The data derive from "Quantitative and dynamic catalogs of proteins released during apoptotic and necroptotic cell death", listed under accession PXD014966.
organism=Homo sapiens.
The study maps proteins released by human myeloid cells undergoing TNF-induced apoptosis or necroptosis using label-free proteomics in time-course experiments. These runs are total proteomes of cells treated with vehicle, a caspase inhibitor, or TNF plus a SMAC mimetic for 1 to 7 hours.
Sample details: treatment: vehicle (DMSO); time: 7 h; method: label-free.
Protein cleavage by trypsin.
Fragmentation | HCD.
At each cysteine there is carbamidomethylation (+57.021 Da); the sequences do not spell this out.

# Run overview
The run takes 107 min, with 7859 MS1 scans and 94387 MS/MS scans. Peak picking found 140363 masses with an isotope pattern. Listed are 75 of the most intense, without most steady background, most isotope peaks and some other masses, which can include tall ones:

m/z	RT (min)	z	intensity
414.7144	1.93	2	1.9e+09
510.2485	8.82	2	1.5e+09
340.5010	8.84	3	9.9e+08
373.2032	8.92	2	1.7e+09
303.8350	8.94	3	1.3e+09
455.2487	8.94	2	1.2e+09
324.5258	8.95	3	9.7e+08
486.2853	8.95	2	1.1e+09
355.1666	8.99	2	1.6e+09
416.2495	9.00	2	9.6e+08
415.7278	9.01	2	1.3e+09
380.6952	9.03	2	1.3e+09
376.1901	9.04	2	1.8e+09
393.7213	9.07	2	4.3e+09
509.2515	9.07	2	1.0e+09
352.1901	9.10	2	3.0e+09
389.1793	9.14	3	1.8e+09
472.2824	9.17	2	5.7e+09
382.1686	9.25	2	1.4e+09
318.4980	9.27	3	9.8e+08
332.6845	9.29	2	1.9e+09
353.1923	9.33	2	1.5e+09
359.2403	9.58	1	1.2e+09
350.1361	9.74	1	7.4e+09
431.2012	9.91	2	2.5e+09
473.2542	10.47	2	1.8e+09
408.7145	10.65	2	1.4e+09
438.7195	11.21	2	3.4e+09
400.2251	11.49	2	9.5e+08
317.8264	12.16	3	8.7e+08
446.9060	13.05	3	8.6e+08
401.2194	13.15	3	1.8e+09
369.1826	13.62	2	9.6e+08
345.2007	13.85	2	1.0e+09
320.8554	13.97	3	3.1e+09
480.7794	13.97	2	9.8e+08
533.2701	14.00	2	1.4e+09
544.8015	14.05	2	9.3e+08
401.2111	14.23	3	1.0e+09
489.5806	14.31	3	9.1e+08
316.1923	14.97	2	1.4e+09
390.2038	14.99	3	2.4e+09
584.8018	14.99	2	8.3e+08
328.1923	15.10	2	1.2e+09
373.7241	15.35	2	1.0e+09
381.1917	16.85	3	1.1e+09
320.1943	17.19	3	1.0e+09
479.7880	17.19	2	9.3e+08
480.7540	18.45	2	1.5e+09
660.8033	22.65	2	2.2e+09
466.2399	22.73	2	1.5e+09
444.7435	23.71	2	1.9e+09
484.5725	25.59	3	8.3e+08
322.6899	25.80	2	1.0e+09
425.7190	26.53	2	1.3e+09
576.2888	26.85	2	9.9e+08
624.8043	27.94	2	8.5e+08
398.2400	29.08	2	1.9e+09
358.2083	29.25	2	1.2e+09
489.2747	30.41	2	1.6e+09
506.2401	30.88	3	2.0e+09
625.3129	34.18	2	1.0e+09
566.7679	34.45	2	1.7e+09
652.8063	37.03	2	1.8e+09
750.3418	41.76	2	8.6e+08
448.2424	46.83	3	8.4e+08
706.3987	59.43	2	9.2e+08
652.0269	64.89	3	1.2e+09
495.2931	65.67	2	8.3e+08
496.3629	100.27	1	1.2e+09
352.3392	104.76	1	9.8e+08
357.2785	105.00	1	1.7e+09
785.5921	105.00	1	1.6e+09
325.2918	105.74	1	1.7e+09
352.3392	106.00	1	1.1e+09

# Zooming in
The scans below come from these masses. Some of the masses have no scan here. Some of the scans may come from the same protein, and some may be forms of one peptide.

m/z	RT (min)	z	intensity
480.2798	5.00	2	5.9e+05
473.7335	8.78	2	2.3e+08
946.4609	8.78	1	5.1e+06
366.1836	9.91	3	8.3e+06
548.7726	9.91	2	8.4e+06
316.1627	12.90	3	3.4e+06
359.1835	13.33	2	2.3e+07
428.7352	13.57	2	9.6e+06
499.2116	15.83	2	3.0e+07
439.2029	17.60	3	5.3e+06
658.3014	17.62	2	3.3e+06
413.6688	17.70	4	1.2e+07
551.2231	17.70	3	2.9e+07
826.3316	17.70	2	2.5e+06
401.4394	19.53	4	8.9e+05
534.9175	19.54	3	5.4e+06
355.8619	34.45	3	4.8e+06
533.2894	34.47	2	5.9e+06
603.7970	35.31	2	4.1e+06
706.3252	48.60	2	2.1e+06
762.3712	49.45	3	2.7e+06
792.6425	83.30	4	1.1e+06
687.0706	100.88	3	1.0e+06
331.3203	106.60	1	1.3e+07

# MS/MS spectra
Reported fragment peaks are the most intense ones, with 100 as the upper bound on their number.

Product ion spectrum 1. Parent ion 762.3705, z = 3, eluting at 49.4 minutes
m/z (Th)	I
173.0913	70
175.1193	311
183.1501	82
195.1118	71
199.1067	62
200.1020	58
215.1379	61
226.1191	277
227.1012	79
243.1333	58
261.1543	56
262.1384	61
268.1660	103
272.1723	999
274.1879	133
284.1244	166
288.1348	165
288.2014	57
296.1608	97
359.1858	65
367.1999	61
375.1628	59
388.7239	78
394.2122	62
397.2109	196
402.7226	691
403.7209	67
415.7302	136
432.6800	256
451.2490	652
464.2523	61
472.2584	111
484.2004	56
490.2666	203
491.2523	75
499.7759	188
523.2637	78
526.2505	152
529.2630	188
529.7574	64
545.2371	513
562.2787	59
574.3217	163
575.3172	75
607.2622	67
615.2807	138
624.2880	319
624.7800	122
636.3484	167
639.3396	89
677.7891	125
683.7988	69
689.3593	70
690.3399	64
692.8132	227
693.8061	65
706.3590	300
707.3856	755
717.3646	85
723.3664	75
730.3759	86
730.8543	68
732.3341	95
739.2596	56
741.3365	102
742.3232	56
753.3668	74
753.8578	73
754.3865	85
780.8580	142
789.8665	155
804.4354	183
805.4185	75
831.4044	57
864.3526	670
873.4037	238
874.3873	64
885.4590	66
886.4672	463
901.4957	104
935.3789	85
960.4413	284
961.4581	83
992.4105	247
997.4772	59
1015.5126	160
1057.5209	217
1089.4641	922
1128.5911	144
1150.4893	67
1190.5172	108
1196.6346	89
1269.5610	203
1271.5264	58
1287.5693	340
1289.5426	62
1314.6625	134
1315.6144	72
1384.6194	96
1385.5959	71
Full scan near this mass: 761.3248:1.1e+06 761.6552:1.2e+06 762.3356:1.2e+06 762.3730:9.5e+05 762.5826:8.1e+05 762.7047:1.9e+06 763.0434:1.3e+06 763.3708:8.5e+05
Matched peaks:
175.1193,y1 +R
864.3526,y7
432.6800,y7²⁺
992.4105,y9 +GA
1089.4641,y10 +P
545.2371,y10²⁺
1190.5172,y11 +T
1287.5693,y12 +P
1384.6194,y13 +P
692.8132,y13²⁺
741.3365,y14²⁺ +P
789.8665,y15²⁺ +P
523.2637,b5
262.1384,b5²⁺
636.3484,b6 +L
707.3856,b7 +A
804.4354,b8 +P
402.7226,b8²⁺
901.4957,b9 +P
451.2490,b9²⁺
499.7759,b10²⁺ +P
1196.6346,b12 +PT
1269.5610,y12-H2O
732.3341,y14-H2O²⁺
780.8580,y15-H2O²⁺
394.2122,b8-NH3²⁺
831.4044,b17-NH3²⁺
195.1118,internal-PP
199.1067,internal-PT
226.1191,internal-PGA
296.1608,internal-PPT
490.2666,internal-PPPPT
Peptide call: SGLQHLAPPPPTPGAPCSESER 99%
Protein: Diacylglycerol kinase zeta (DGKZ, Q13574)

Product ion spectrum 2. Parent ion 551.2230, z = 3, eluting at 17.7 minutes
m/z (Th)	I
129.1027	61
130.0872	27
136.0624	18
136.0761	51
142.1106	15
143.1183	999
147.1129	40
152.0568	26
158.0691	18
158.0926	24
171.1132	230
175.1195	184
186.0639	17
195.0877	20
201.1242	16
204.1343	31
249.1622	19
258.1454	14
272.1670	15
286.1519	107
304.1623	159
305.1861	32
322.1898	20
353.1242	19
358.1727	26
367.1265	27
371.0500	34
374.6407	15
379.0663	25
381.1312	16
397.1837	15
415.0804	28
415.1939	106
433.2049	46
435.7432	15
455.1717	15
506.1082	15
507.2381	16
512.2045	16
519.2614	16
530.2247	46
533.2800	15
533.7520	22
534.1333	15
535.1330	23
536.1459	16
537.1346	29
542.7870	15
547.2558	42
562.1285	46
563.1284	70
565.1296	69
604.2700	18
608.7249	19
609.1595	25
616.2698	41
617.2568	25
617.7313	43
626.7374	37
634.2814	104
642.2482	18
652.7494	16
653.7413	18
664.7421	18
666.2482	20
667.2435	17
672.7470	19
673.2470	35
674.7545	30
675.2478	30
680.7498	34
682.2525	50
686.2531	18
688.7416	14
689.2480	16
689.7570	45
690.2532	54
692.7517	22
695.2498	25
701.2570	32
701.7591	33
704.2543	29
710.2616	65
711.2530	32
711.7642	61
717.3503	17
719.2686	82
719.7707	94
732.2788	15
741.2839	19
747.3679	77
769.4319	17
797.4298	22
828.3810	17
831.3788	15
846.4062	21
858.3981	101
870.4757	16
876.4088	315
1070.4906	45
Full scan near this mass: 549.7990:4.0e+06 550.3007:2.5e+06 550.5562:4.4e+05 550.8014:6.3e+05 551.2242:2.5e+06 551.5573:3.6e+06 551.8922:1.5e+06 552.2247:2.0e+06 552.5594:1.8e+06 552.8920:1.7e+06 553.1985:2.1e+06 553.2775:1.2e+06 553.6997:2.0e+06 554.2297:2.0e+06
Matched peaks:
175.1195,y1 +R
304.1623,y2 +E
433.2049,y3 +E
634.2814,y5 +SN
747.3679,y6 +L
876.4088,y7 +E
507.2381,y8²⁺ +H
1070.4906,y9 +G
741.2839,y12²⁺ +TE(fe)Q
171.1132,b2 +AV
674.7545,b12²⁺
158.0926,y1-NH3
286.1519,y2-H2O
415.1939,y3-H2O
530.2247,y4-NH3
616.2698,y5-H2O
617.2568,y5-NH3
858.3981,y7-H2O
732.2788,y12-H2O²⁺
666.2482,b12-NH3²⁺
143.1183,a2
195.0877,internal-GH
201.1242,internal-VT
Peptide call: AVTEQGHELSNEER + an iron(III) ion in place of three protons (+52.911 Da) (site open) 90%
Protein: 14-3-3 protein beta/alpha (YWHAB, P31946)

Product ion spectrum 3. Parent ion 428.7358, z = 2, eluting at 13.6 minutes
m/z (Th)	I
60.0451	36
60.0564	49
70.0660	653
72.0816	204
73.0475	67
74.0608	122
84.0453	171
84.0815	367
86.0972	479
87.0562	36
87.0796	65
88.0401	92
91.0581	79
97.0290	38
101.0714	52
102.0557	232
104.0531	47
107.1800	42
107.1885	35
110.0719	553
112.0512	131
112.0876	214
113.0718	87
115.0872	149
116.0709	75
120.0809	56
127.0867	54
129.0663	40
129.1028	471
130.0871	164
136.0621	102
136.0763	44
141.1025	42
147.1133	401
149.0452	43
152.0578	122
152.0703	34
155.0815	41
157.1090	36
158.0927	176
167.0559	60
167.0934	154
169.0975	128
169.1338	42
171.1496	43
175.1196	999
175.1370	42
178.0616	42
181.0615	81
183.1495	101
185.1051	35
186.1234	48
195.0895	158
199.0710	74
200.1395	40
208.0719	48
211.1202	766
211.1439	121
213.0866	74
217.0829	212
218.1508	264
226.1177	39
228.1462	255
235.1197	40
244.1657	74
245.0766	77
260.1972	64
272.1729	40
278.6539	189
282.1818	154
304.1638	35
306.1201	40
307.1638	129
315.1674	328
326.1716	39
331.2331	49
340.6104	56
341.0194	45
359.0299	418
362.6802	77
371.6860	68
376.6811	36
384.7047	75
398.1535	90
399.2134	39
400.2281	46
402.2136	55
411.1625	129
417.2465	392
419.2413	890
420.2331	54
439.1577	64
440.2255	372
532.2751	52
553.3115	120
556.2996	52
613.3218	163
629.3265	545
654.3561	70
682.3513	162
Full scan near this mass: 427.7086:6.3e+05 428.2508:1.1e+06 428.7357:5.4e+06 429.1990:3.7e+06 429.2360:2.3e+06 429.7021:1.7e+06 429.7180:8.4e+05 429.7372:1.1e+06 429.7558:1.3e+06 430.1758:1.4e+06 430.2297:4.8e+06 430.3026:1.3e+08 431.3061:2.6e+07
Matched peaks:
175.1196,y1 +R
304.1638,y2 +E
417.2465,y3 +L
532.2751,y4 +D
629.3265,y5 +P
315.1674,y5²⁺
228.1462,b2 +AR
440.2255,b4 +PD
553.3115,b5 +L
682.3513,b6 +E
157.1090,y1-H2O
158.0927,y1-NH3
384.7047,y6-NH3²⁺
211.1202,b2-NH3
654.3561,a6
326.1716,internal-PDL
70.0660,immonium P
84.0453,immonium E-H2O
86.0972,immonium L/I
88.0401,immonium D
102.0557,immonium E
112.0876,immonium R-NH3
Peptide call: ARPDLER 95%
Protein: Sterile alpha motif domain-containing protein 1 (SAMD1, Q6SPF0)

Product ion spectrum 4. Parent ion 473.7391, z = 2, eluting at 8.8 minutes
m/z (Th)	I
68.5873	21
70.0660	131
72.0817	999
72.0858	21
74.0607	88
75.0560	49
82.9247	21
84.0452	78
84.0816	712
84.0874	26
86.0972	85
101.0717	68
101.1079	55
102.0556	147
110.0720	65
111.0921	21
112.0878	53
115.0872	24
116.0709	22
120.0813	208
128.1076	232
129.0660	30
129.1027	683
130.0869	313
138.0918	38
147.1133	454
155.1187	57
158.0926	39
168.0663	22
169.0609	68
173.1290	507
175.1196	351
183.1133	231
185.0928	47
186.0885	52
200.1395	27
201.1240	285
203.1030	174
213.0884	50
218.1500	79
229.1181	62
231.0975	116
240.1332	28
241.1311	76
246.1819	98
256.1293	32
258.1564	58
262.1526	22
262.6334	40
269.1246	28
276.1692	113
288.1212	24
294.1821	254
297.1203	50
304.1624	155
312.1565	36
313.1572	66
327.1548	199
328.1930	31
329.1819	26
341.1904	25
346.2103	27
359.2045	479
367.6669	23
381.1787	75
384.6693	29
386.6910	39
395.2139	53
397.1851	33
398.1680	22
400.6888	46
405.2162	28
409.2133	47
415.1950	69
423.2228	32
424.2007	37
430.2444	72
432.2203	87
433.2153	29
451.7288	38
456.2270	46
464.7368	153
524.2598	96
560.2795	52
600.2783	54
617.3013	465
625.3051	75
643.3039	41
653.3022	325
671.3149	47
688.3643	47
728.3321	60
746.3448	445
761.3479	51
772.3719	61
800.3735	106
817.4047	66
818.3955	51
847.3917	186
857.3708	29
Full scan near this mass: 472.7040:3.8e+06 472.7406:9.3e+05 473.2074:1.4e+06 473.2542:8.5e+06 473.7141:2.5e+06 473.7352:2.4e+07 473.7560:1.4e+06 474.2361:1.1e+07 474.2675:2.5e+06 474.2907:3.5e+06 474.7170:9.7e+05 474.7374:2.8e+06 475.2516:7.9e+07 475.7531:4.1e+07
Matched peaks:
147.1133,y1 +K
294.1821,y2 +F
423.2228,y3 +E
258.1564,b2 +TR
395.2139,b3 +H
524.2598,b4 +E
262.6334,b4²⁺
653.3022,b5 +E
327.1548,b5²⁺
800.3735,b6 +F
400.6888,b6²⁺
129.1027,y1-H2O
130.0869,y1-NH3
276.1692,y2-H2O
405.2162,y3-H2O
671.3149,y5-H2O
241.1311,b2-NH3
74.0607,a1
625.3051,a5
772.3719,a6
464.7368,precursor-H2O²⁺
84.0452,immonium E-H2O
84.0816,immonium K-NH3
101.1079,immonium K
102.0556,immonium E
110.0720,immonium H
112.0878,immonium R-NH3
120.0813,immonium F
Peptide call: TRHEEFK 99%
Protein: Nucleobindin-2 (NUCB2, P80303)

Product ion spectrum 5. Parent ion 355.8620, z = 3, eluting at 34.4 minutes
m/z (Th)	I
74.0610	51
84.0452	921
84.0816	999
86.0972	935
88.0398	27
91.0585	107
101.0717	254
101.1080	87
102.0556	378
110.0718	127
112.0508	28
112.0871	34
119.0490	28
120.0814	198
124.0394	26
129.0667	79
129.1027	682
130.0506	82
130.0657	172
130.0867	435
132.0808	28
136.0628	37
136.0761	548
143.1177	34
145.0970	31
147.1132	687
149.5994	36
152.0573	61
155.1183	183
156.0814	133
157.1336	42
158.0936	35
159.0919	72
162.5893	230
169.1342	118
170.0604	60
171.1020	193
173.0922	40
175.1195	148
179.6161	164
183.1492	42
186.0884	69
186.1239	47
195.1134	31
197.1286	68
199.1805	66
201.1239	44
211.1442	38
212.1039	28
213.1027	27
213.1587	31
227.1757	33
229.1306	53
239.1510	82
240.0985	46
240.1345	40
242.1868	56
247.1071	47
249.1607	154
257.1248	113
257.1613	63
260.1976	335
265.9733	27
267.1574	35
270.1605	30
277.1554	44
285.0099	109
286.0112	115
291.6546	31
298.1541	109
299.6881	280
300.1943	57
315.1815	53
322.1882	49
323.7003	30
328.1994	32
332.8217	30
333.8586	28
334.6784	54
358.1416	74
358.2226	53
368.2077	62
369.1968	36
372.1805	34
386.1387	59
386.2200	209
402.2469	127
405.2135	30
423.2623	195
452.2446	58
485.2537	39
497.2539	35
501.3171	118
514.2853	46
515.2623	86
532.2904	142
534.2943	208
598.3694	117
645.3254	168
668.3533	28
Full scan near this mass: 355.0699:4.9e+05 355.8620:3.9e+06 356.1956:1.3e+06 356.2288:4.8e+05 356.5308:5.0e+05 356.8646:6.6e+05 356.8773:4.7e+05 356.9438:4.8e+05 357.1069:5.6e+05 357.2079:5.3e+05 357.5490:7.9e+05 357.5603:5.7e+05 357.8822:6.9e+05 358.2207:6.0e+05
Matched peaks:
147.1132,y1 +K
74.0610,y1²⁺
260.1976,y2 +L
423.2623,y3 +Y
315.1815,b2 +KW
158.0936,b2²⁺
386.2200,b3 +A
515.2623,b4 +E
129.1027,y1-H2O
130.0867,y1-NH3
242.1868,y2-H2O
534.2943,y4-NH3
298.1541,b2-NH3
368.2077,b3-H2O
369.1968,b3-NH3
497.2539,b4-H2O
101.1080,a1
358.2226,a3
405.2135,internal-QYL
84.0452,immonium E-H2O
84.0816,immonium K-NH3
86.0972,immonium L/I
101.0717,immonium Q
102.0556,immonium E
136.0761,immonium Y
159.0919,immonium W
Peptide call: KWAEQYLK 99%
Protein: Endoplasmic reticulum resident protein 29 (ERP29, P30040)

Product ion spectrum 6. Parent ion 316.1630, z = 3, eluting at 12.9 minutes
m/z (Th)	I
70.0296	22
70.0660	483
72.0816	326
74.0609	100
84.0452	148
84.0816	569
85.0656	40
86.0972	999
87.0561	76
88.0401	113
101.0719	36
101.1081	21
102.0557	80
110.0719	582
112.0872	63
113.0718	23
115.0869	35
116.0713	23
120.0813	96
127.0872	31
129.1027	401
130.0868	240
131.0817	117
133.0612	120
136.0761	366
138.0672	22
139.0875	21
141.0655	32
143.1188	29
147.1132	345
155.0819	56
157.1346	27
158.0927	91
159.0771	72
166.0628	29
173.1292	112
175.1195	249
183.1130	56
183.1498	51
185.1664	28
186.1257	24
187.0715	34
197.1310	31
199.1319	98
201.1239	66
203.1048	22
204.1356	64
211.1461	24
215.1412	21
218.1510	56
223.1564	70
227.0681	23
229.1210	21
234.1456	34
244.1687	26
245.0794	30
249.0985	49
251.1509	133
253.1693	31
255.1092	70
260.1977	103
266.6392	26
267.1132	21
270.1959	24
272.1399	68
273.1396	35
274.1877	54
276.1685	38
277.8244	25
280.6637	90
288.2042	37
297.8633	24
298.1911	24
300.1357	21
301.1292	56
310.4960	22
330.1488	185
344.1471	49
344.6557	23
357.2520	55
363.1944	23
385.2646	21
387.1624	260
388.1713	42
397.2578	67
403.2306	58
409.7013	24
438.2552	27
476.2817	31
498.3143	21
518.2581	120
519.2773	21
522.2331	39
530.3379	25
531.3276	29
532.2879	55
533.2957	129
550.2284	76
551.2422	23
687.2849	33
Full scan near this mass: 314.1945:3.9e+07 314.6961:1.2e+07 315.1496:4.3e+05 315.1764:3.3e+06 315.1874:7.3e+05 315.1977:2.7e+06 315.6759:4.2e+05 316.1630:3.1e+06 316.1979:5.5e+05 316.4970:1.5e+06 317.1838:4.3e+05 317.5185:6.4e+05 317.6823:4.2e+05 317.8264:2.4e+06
Matched peaks:
147.1132,y1 +K
74.0609,y1²⁺
260.1977,y2 +L
397.2578,y3 +H
199.1319,y3²⁺
280.6637,y4²⁺ +Y
272.1399,b2 +DR
387.1624,b3 +D
550.2284,b4 +Y
687.2849,b5 +H
344.1471,b5²⁺
129.1027,y1-H2O
130.0868,y1-NH3
255.1092,b2-NH3
88.0401,a1
522.2331,a4
84.0816,immonium K-NH3
86.0972,immonium L/I
101.1081,immonium K
110.0719,immonium H
112.0872,immonium R-NH3
136.0761,immonium Y
Peptide call: DRDYHLK 95%
Protein: Phosphatidylinositol 3,4,5-trisphosphate-dependent Rac exchanger 1 protein (PREX1, Q8TCU6)

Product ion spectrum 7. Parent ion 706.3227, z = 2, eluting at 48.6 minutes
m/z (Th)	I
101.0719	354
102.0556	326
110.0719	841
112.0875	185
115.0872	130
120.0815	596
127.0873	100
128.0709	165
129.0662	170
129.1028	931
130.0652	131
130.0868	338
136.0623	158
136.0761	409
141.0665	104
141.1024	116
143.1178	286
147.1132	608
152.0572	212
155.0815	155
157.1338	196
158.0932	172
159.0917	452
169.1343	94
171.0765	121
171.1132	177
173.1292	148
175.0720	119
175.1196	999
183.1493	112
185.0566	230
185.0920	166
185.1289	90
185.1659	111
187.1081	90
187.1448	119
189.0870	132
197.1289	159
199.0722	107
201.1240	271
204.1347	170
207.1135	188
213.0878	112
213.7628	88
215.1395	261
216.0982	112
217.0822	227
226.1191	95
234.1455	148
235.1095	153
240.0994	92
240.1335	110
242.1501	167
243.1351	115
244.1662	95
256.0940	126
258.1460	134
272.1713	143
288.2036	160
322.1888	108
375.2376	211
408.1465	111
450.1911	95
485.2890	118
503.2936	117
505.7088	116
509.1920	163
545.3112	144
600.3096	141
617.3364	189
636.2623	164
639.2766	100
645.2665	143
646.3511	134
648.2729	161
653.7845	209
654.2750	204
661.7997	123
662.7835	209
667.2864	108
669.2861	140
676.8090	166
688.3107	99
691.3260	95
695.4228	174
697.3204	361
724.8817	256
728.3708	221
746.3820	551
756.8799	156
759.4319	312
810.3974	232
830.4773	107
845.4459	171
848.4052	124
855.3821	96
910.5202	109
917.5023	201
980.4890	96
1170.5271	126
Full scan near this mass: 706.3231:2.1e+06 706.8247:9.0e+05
Matched peaks: -
Peptide call: unassigned

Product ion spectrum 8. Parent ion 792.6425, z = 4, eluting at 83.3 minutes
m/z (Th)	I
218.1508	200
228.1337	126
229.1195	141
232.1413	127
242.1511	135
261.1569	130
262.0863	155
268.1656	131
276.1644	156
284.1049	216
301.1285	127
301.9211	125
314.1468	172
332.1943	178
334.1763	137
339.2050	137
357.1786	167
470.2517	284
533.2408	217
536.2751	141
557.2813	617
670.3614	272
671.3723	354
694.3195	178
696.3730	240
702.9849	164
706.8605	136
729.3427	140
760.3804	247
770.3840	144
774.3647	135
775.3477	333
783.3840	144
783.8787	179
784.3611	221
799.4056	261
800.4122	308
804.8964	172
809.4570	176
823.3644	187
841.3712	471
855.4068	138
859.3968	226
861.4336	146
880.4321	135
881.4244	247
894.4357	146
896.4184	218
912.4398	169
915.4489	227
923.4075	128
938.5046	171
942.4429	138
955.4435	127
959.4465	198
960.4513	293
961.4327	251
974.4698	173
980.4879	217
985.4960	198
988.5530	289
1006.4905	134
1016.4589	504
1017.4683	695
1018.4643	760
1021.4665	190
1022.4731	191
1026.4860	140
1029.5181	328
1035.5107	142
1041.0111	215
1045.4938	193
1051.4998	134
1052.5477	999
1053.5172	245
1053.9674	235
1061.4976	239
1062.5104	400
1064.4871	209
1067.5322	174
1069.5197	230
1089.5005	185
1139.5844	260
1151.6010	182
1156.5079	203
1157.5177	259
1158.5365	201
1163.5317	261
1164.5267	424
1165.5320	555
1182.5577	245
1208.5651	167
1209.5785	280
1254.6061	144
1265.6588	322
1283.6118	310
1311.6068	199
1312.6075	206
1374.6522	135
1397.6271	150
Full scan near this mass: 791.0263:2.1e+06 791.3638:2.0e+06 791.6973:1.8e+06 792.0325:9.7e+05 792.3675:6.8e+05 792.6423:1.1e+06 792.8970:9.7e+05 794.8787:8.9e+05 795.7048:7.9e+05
Matched peaks: -
Peptide call: no confident match

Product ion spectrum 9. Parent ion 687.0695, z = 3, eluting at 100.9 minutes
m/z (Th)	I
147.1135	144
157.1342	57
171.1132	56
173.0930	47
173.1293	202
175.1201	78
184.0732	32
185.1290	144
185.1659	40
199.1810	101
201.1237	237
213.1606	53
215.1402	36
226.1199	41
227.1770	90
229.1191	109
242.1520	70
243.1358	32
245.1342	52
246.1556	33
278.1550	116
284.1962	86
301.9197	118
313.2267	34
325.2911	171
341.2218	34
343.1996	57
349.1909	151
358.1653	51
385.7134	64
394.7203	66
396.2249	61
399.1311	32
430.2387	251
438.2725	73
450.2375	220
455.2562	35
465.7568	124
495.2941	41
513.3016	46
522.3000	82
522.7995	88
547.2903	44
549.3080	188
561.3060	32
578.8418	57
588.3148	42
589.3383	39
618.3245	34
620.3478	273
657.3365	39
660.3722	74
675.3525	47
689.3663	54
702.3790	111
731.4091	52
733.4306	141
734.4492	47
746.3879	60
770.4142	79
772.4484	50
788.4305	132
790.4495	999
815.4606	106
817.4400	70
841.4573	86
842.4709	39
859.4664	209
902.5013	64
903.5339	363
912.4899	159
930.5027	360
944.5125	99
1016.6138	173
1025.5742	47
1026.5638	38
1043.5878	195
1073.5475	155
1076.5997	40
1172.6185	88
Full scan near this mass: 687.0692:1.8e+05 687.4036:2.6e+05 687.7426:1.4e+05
Matched peaks:
147.1135,y1 +K
278.1550,y2 +M
349.1909,y3 +A
450.2375,y4 +T
549.3080,y5 +V
620.3478,y6 +A
733.4306,y7 +L
790.4495,y8 +G
903.5339,y9 +L
1016.6138,y10 +L
185.1290,b2 +IA
588.3148,b6
689.3663,b7 +T
788.4305,b8 +V
859.4664,b9 +A
930.5027,b10 +A
1043.5878,b11 +I
772.4484,y8-H2O
770.4142,b8-H2O
841.4573,b9-H2O
912.4899,b10-H2O
1025.5742,b11-H2O
1026.5638,b11-NH3
157.1342,a2
171.1132,internal-VA
173.0930,internal-TA
173.1293,internal-TV-CO
199.1810,internal-IL-CO
201.1237,internal-TV
227.1770,internal-IL
242.1520,internal-VAA
284.1962,internal-LLG
341.2218,internal-GLAV
343.1996,internal-TVAA
Peptide call: IAAQGFTVAAILLGLAVTAMK 99%
Protein: HIG1 domain family member 2A, mitochondrial (HIGD2A, Q9BW72)

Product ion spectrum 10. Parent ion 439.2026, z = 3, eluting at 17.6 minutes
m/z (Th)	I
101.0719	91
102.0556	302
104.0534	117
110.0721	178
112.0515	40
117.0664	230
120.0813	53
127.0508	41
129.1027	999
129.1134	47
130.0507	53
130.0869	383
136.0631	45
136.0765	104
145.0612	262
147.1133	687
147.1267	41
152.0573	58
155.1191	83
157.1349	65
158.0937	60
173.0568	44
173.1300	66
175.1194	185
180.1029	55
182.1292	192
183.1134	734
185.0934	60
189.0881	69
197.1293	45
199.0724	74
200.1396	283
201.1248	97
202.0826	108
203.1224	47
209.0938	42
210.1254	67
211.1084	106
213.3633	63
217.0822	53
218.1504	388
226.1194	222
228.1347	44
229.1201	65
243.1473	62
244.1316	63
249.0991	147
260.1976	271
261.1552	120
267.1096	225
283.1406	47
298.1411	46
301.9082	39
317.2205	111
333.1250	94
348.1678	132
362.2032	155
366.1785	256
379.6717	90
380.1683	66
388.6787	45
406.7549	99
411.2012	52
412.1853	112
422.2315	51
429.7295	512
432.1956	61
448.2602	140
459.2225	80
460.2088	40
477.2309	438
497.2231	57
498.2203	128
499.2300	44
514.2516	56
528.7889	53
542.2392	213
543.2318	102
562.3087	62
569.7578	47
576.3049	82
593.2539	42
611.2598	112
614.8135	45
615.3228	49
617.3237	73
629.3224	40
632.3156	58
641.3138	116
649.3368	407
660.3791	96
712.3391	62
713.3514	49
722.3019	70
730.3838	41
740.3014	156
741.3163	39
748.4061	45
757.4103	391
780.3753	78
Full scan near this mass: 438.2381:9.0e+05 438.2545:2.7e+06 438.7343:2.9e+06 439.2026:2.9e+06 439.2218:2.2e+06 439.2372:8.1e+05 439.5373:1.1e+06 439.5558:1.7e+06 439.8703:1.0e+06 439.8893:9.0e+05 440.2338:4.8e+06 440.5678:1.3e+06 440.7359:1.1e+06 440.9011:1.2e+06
Matched peaks:
147.1133,y1 +K
261.1552,y2 +N
362.2032,y3 +T
477.2309,y4 +D
576.3049,y5 +V
267.1096,b2 +EH
366.1785,b3 +V
497.2231,b4 +M
611.2598,b5 +N
740.3014,b6 +E
129.1027,y1-H2O
130.0869,y1-NH3
243.1473,y2-H2O
244.1316,y2-NH3
459.2225,y4-H2O
460.2088,y4-NH3
249.0991,b2-H2O
348.1678,b3-H2O
593.2539,b5-H2O
722.3019,b6-H2O
102.0556,a1
104.0534,immonium M
110.0721,immonium H
Peptide call: EHVMNEVDTNK 99%
Protein: Nucleobindin-2 (NUCB2, P80303)

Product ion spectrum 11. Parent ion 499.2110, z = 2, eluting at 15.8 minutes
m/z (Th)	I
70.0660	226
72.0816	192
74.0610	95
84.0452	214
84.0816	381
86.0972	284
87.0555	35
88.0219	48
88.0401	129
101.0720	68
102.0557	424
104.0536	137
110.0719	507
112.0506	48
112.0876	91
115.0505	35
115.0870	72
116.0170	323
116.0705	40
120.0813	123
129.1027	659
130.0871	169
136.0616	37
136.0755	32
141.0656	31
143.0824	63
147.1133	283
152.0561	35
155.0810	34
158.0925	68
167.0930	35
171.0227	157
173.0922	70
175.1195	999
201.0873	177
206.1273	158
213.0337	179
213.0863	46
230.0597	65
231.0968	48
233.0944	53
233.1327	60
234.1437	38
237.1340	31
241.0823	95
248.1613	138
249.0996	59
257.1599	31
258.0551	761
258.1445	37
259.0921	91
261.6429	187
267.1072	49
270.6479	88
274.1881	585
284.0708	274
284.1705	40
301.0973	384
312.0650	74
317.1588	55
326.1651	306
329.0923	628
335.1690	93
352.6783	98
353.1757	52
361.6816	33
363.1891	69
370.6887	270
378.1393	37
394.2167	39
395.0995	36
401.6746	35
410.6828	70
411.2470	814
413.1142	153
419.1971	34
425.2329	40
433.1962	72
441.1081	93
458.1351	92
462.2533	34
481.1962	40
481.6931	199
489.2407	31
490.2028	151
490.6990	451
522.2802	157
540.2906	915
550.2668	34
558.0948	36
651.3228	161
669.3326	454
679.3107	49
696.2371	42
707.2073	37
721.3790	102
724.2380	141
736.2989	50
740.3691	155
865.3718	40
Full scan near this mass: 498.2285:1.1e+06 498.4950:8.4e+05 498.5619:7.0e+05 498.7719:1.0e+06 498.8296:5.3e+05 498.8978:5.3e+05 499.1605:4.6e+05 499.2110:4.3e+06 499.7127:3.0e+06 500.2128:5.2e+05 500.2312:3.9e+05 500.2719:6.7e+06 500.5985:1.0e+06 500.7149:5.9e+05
Matched peaks: -
Peptide call: no reliable match

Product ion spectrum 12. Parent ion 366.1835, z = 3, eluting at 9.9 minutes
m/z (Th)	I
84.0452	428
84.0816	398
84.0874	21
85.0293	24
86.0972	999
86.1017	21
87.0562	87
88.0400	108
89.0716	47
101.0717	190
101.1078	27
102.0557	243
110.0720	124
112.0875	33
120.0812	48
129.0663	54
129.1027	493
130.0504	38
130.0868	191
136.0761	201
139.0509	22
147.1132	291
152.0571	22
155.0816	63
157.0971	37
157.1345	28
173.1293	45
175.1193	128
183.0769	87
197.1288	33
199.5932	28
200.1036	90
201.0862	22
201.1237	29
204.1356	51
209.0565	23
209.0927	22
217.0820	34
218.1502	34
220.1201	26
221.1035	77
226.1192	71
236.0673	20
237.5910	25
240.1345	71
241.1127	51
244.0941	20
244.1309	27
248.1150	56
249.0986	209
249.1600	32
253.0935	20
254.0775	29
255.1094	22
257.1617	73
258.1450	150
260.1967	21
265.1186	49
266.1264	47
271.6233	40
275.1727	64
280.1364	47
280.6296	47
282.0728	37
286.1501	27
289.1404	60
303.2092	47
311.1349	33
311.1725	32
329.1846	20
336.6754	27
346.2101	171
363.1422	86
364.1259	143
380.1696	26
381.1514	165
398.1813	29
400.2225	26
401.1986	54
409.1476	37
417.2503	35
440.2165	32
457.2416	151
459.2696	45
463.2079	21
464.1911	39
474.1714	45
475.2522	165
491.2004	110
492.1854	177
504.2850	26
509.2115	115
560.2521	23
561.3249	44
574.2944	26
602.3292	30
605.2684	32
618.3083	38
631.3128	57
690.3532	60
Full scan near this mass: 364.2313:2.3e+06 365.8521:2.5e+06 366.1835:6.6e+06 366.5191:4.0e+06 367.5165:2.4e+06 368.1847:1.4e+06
Matched peaks:
147.1132,y1 +K
275.1727,y2 +Q
346.2101,y3 +A
475.2522,y4 +E
266.1264,b2 +QH
381.1514,b3 +D
509.2115,b4 +Q
255.1094,b4²⁺
129.1027,y1-H2O
130.0868,y1-NH3
257.1617,y2-H2O
258.1450,y2-NH3
329.1846,y3-NH3
457.2416,y4-H2O
248.1150,b2-H2O
249.0986,b2-NH3
363.1422,b3-H2O
364.1259,b3-NH3
491.2004,b4-H2O
492.1854,b4-NH3
605.2684,b5-NH3
101.0717,a1
183.0769,internal-EA-H2O
200.1036,internal-AQ
201.0862,internal-EA
244.0941,internal-DQ
253.0935,internal-HD
84.0452,immonium E-H2O
84.0816,immonium K-NH3
86.0972,immonium L/I
88.0400,immonium D
101.1078,immonium K
102.0557,immonium E
110.0720,immonium H
Peptide call: QHDQLEAQK 99%
Protein: Nucleobindin-2 (NUCB2, P80303)

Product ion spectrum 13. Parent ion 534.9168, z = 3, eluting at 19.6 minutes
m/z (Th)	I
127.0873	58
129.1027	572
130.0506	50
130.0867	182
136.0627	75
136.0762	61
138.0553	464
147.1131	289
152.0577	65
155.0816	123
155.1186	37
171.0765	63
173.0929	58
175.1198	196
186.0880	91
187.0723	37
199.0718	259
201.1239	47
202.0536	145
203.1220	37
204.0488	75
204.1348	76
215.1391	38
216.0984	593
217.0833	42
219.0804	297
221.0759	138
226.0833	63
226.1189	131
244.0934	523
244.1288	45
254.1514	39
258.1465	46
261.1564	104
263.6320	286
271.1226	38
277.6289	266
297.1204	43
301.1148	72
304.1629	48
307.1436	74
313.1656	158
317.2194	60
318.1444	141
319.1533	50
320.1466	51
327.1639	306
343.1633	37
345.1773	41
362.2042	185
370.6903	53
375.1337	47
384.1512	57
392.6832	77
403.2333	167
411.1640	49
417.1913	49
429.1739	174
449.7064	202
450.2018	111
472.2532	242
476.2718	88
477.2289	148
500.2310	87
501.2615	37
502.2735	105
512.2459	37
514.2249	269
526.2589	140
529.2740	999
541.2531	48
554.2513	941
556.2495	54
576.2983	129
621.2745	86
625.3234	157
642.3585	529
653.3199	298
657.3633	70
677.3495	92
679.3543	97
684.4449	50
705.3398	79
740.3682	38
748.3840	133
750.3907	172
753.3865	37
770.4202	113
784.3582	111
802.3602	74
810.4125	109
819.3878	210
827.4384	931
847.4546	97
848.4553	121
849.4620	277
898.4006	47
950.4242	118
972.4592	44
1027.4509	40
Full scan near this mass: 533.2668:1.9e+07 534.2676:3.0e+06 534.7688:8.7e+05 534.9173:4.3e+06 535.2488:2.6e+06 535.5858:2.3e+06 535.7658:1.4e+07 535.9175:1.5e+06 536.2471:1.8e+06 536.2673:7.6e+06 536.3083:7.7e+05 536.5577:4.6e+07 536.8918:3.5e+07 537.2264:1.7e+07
Relative to scan 10, this peptide measures about 287.14 Da heavier. Shared peaks include that scan's y1, y2, y3, y4 and y5. Moved by the same mass: scan 10's b2 to 554.2513 (b4 here), b3 to 653.3199 (b5 here), b4 to 784.3582 (b6 here), b5 to 898.4006 (b7 here), b6 to 1027.4509 (b8 here).
Matched peaks:
147.1131,y1 +K
261.1564,y2 +N
362.2042,y3 +T
477.2289,y4 +D
576.2983,y5 +V
705.3398,y6 +E
819.3878,y7 +N
950.4242,y8 +M
417.1913,b3 +MRE
554.2513,b4 +H
277.6289,b4²⁺
653.3199,b5 +V
327.1639,b5²⁺
784.3582,b6 +M
392.6832,b6²⁺
898.4006,b7 +N
449.7064,b7²⁺
1027.4509,b8 +E
514.2249,b8²⁺
621.2745,b10²⁺ +VD
129.1027,y1-H2O
130.0867,y1-NH3
244.1288,y2-NH3
345.1773,y3-NH3
173.0929,y3-NH3²⁺
802.3602,y7-NH3
271.1226,b2-NH3
136.0627,b2-NH3²⁺
526.2589,a4
625.3234,a5
343.1633,internal-NEV
375.1337,internal-MNE
Peptide call: MREHVMNEVDTNK 99%
Protein: Nucleobindin-2 (NUCB2, P80303)

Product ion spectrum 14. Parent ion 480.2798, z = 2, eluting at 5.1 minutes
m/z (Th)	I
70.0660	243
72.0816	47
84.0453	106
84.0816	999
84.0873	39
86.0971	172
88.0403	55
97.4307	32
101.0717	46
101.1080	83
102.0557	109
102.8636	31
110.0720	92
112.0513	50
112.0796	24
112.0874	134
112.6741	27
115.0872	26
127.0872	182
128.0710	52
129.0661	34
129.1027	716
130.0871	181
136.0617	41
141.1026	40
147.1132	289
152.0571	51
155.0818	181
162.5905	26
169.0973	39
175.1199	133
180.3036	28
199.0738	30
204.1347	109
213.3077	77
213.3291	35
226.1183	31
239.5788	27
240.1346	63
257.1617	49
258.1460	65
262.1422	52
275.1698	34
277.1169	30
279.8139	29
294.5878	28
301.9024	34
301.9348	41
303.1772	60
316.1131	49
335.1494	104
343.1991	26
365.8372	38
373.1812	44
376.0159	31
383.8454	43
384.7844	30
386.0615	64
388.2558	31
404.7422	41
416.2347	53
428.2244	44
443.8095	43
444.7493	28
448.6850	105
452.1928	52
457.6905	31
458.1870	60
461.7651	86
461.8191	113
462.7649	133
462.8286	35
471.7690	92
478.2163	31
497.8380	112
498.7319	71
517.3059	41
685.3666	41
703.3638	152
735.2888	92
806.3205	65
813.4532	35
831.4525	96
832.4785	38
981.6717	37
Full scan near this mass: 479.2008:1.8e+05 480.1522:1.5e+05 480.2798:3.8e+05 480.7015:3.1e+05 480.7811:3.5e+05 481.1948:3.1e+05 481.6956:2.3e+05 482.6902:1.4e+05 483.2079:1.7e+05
Matched peaks:
147.1132,y1 +K
275.1698,y2 +Q
388.2558,y3 +L
517.3059,y4 +E
703.3638,y6 +AD
831.4525,y7 +K
416.2347,y7²⁺
343.1991,b6²⁺
813.4532,b7 +Q
129.1027,y1-H2O
130.0871,y1-NH3
257.1617,y2-H2O
258.1460,y2-NH3
101.1080,a1
471.7690,precursor-NH3²⁺
84.0453,immonium E-H2O
84.0816,immonium K-NH3
86.0971,immonium L/I
88.0403,immonium D
101.0717,immonium Q
102.0557,immonium E
Peptide call: KKADELQK 99%
Protein: Nucleobindin-2 (NUCB2, P80303)

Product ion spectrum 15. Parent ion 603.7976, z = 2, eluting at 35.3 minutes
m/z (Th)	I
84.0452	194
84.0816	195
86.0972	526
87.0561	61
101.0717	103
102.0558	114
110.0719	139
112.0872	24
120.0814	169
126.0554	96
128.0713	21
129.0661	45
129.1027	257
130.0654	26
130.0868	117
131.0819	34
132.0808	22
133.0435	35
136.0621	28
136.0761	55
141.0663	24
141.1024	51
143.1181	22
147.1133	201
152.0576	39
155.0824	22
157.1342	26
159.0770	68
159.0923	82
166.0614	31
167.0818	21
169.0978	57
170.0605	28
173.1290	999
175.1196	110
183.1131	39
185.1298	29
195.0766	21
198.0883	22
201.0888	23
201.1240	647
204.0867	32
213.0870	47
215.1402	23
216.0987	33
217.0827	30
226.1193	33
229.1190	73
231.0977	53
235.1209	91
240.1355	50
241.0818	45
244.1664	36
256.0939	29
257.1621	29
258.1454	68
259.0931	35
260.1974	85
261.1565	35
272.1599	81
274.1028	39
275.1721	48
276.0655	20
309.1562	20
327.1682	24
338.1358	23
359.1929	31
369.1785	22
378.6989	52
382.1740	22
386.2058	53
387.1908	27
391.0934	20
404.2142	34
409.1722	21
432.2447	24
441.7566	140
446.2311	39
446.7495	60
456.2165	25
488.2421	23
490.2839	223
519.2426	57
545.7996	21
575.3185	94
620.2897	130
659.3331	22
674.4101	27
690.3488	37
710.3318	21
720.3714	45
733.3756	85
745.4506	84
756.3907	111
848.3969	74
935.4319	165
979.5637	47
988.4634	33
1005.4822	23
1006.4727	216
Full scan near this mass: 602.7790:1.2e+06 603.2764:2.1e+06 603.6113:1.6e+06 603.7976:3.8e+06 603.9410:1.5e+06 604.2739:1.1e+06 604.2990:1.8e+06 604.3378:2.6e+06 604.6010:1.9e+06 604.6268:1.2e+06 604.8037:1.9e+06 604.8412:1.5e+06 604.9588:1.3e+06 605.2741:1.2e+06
Matched peaks:
147.1133,y1 +K
275.1721,y2 +Q
404.2142,y3 +E
519.2426,y4 +D
620.2897,y5 +T
733.3756,y6 +I
848.3969,y7 +D
935.4319,y8 +S
1006.4727,y9 +A
201.1240,b2 +SL
272.1599,b3 +A
359.1929,b4 +S
129.1027,y1-H2O
130.0868,y1-NH3
257.1621,y2-H2O
258.1454,y2-NH3
386.2058,y3-H2O
387.1908,y3-NH3
988.4634,y9-H2O
183.1131,b2-H2O
173.1290,a2
244.1664,a3
131.0819,internal-AS-CO
141.0663,internal-AS-H2O
157.1342,internal-LA-CO
159.0770,internal-AS
185.1298,internal-LA
215.1402,internal-IT
217.0827,internal-TD
229.1190,internal-DI
256.0939,internal-ASD-H2O
274.1028,internal-ASD
84.0452,immonium E-H2O
84.0816,immonium K-NH3
86.0972,immonium L/I
101.0717,immonium Q
102.0558,immonium E
Peptide call: SLASDITDEQK 99%
Protein: Ribosyldihydronicotinamide dehydrogenase [quinone] (NQO2, P16083)

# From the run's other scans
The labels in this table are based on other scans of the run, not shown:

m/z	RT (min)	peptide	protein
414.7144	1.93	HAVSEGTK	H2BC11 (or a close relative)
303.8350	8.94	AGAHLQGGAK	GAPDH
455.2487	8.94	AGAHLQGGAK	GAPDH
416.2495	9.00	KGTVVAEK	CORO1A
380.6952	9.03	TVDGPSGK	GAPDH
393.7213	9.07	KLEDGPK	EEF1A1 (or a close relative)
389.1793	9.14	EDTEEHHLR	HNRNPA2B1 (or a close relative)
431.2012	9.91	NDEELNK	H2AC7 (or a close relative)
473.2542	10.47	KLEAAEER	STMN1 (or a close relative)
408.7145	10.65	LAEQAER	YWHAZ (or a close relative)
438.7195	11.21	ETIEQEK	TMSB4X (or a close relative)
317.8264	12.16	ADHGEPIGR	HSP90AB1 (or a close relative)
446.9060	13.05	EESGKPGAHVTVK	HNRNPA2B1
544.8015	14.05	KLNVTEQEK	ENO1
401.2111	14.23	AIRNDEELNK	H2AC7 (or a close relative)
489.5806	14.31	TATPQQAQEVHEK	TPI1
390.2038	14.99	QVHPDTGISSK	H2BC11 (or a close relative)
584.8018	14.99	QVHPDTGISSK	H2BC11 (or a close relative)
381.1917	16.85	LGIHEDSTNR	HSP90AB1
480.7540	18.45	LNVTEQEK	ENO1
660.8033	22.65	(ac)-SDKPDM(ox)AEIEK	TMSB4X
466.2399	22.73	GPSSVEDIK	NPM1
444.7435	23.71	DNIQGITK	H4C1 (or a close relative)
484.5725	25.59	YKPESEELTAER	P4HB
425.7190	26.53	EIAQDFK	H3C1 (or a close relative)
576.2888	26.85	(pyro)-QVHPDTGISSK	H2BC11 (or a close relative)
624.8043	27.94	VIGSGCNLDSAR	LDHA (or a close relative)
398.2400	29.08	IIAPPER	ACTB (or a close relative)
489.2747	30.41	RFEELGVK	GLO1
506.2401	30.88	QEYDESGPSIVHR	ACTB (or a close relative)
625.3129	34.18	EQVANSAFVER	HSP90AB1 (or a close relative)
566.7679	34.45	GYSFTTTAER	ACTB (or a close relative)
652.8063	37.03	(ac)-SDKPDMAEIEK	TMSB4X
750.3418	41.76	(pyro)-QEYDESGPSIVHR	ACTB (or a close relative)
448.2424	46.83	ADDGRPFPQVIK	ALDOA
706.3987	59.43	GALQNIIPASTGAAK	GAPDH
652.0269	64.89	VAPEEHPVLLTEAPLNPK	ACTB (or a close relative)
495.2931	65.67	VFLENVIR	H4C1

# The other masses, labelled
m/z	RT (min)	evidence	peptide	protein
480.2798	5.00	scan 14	KKADELQK	NUCB2
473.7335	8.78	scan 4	TRHEEFK	NUCB2
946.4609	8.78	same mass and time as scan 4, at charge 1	TRHEEFK	NUCB2
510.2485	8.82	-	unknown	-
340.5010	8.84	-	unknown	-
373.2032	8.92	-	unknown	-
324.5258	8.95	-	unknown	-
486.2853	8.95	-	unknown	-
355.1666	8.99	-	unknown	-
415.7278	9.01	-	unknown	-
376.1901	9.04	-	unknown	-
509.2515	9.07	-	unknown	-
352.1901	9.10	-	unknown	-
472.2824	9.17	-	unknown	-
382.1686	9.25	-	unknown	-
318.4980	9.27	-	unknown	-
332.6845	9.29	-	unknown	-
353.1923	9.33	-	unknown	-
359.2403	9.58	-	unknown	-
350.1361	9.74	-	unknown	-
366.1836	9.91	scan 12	QHDQLEAQK	NUCB2
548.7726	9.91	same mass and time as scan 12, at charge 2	QHDQLEAQK	NUCB2
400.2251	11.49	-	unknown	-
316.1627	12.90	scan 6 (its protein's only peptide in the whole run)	DRDYHLK	PREX1 (rests on one peptide)
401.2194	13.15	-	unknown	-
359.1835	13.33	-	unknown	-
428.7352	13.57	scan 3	ARPDLER	SAMD1
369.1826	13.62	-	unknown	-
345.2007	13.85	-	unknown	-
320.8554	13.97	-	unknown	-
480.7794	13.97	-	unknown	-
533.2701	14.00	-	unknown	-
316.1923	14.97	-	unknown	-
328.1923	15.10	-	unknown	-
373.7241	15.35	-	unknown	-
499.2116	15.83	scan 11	unknown	-
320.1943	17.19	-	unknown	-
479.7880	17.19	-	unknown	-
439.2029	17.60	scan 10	EHVMNEVDTNK	NUCB2
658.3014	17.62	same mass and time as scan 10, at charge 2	EHVMNEVDTNK	NUCB2
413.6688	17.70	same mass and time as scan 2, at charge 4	AVTEQGHELSNEER, carrying an iron(III) ion in place of three protons (+52.911 Da) at an undetermined site	YWHAB
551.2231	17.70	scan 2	AVTEQGHELSNEER + an iron(III) ion in place of three protons (+52.911 Da) (site open)	YWHAB
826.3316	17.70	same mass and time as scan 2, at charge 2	AVTEQGHELSNEER and an iron(III) ion in place of three protons (+52.911 Da), position not fixed by the fragments	YWHAB
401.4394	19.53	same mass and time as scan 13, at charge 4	MREHVMNEVDTNK	NUCB2
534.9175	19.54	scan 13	MREHVMNEVDTNK	NUCB2
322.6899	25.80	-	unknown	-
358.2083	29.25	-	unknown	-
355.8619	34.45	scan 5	KWAEQYLK	ERP29
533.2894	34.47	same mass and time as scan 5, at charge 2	KWAEQYLK	ERP29
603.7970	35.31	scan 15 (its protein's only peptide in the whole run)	SLASDITDEQK	NQO2 (rests on one peptide)
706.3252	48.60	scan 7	unknown	-
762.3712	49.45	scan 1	SGLQHLAPPPPTPGAPCSESER	DGKZ
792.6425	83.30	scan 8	unknown	-
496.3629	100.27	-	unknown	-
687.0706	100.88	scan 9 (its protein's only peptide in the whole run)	IAAQGFTVAAILLGLAVTAMK	HIGD2A (rests on one peptide)
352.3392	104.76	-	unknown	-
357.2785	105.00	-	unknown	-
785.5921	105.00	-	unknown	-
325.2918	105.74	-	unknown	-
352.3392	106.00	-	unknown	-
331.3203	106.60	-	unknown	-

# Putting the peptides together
- Scans 4, 10, 12, 13 and 14: 5 peptides of Nucleobindin-2 (NUCB2, P80303). These scans cover residues 172-178, 297-309, 363-370 and 378-386 of its 420 residues.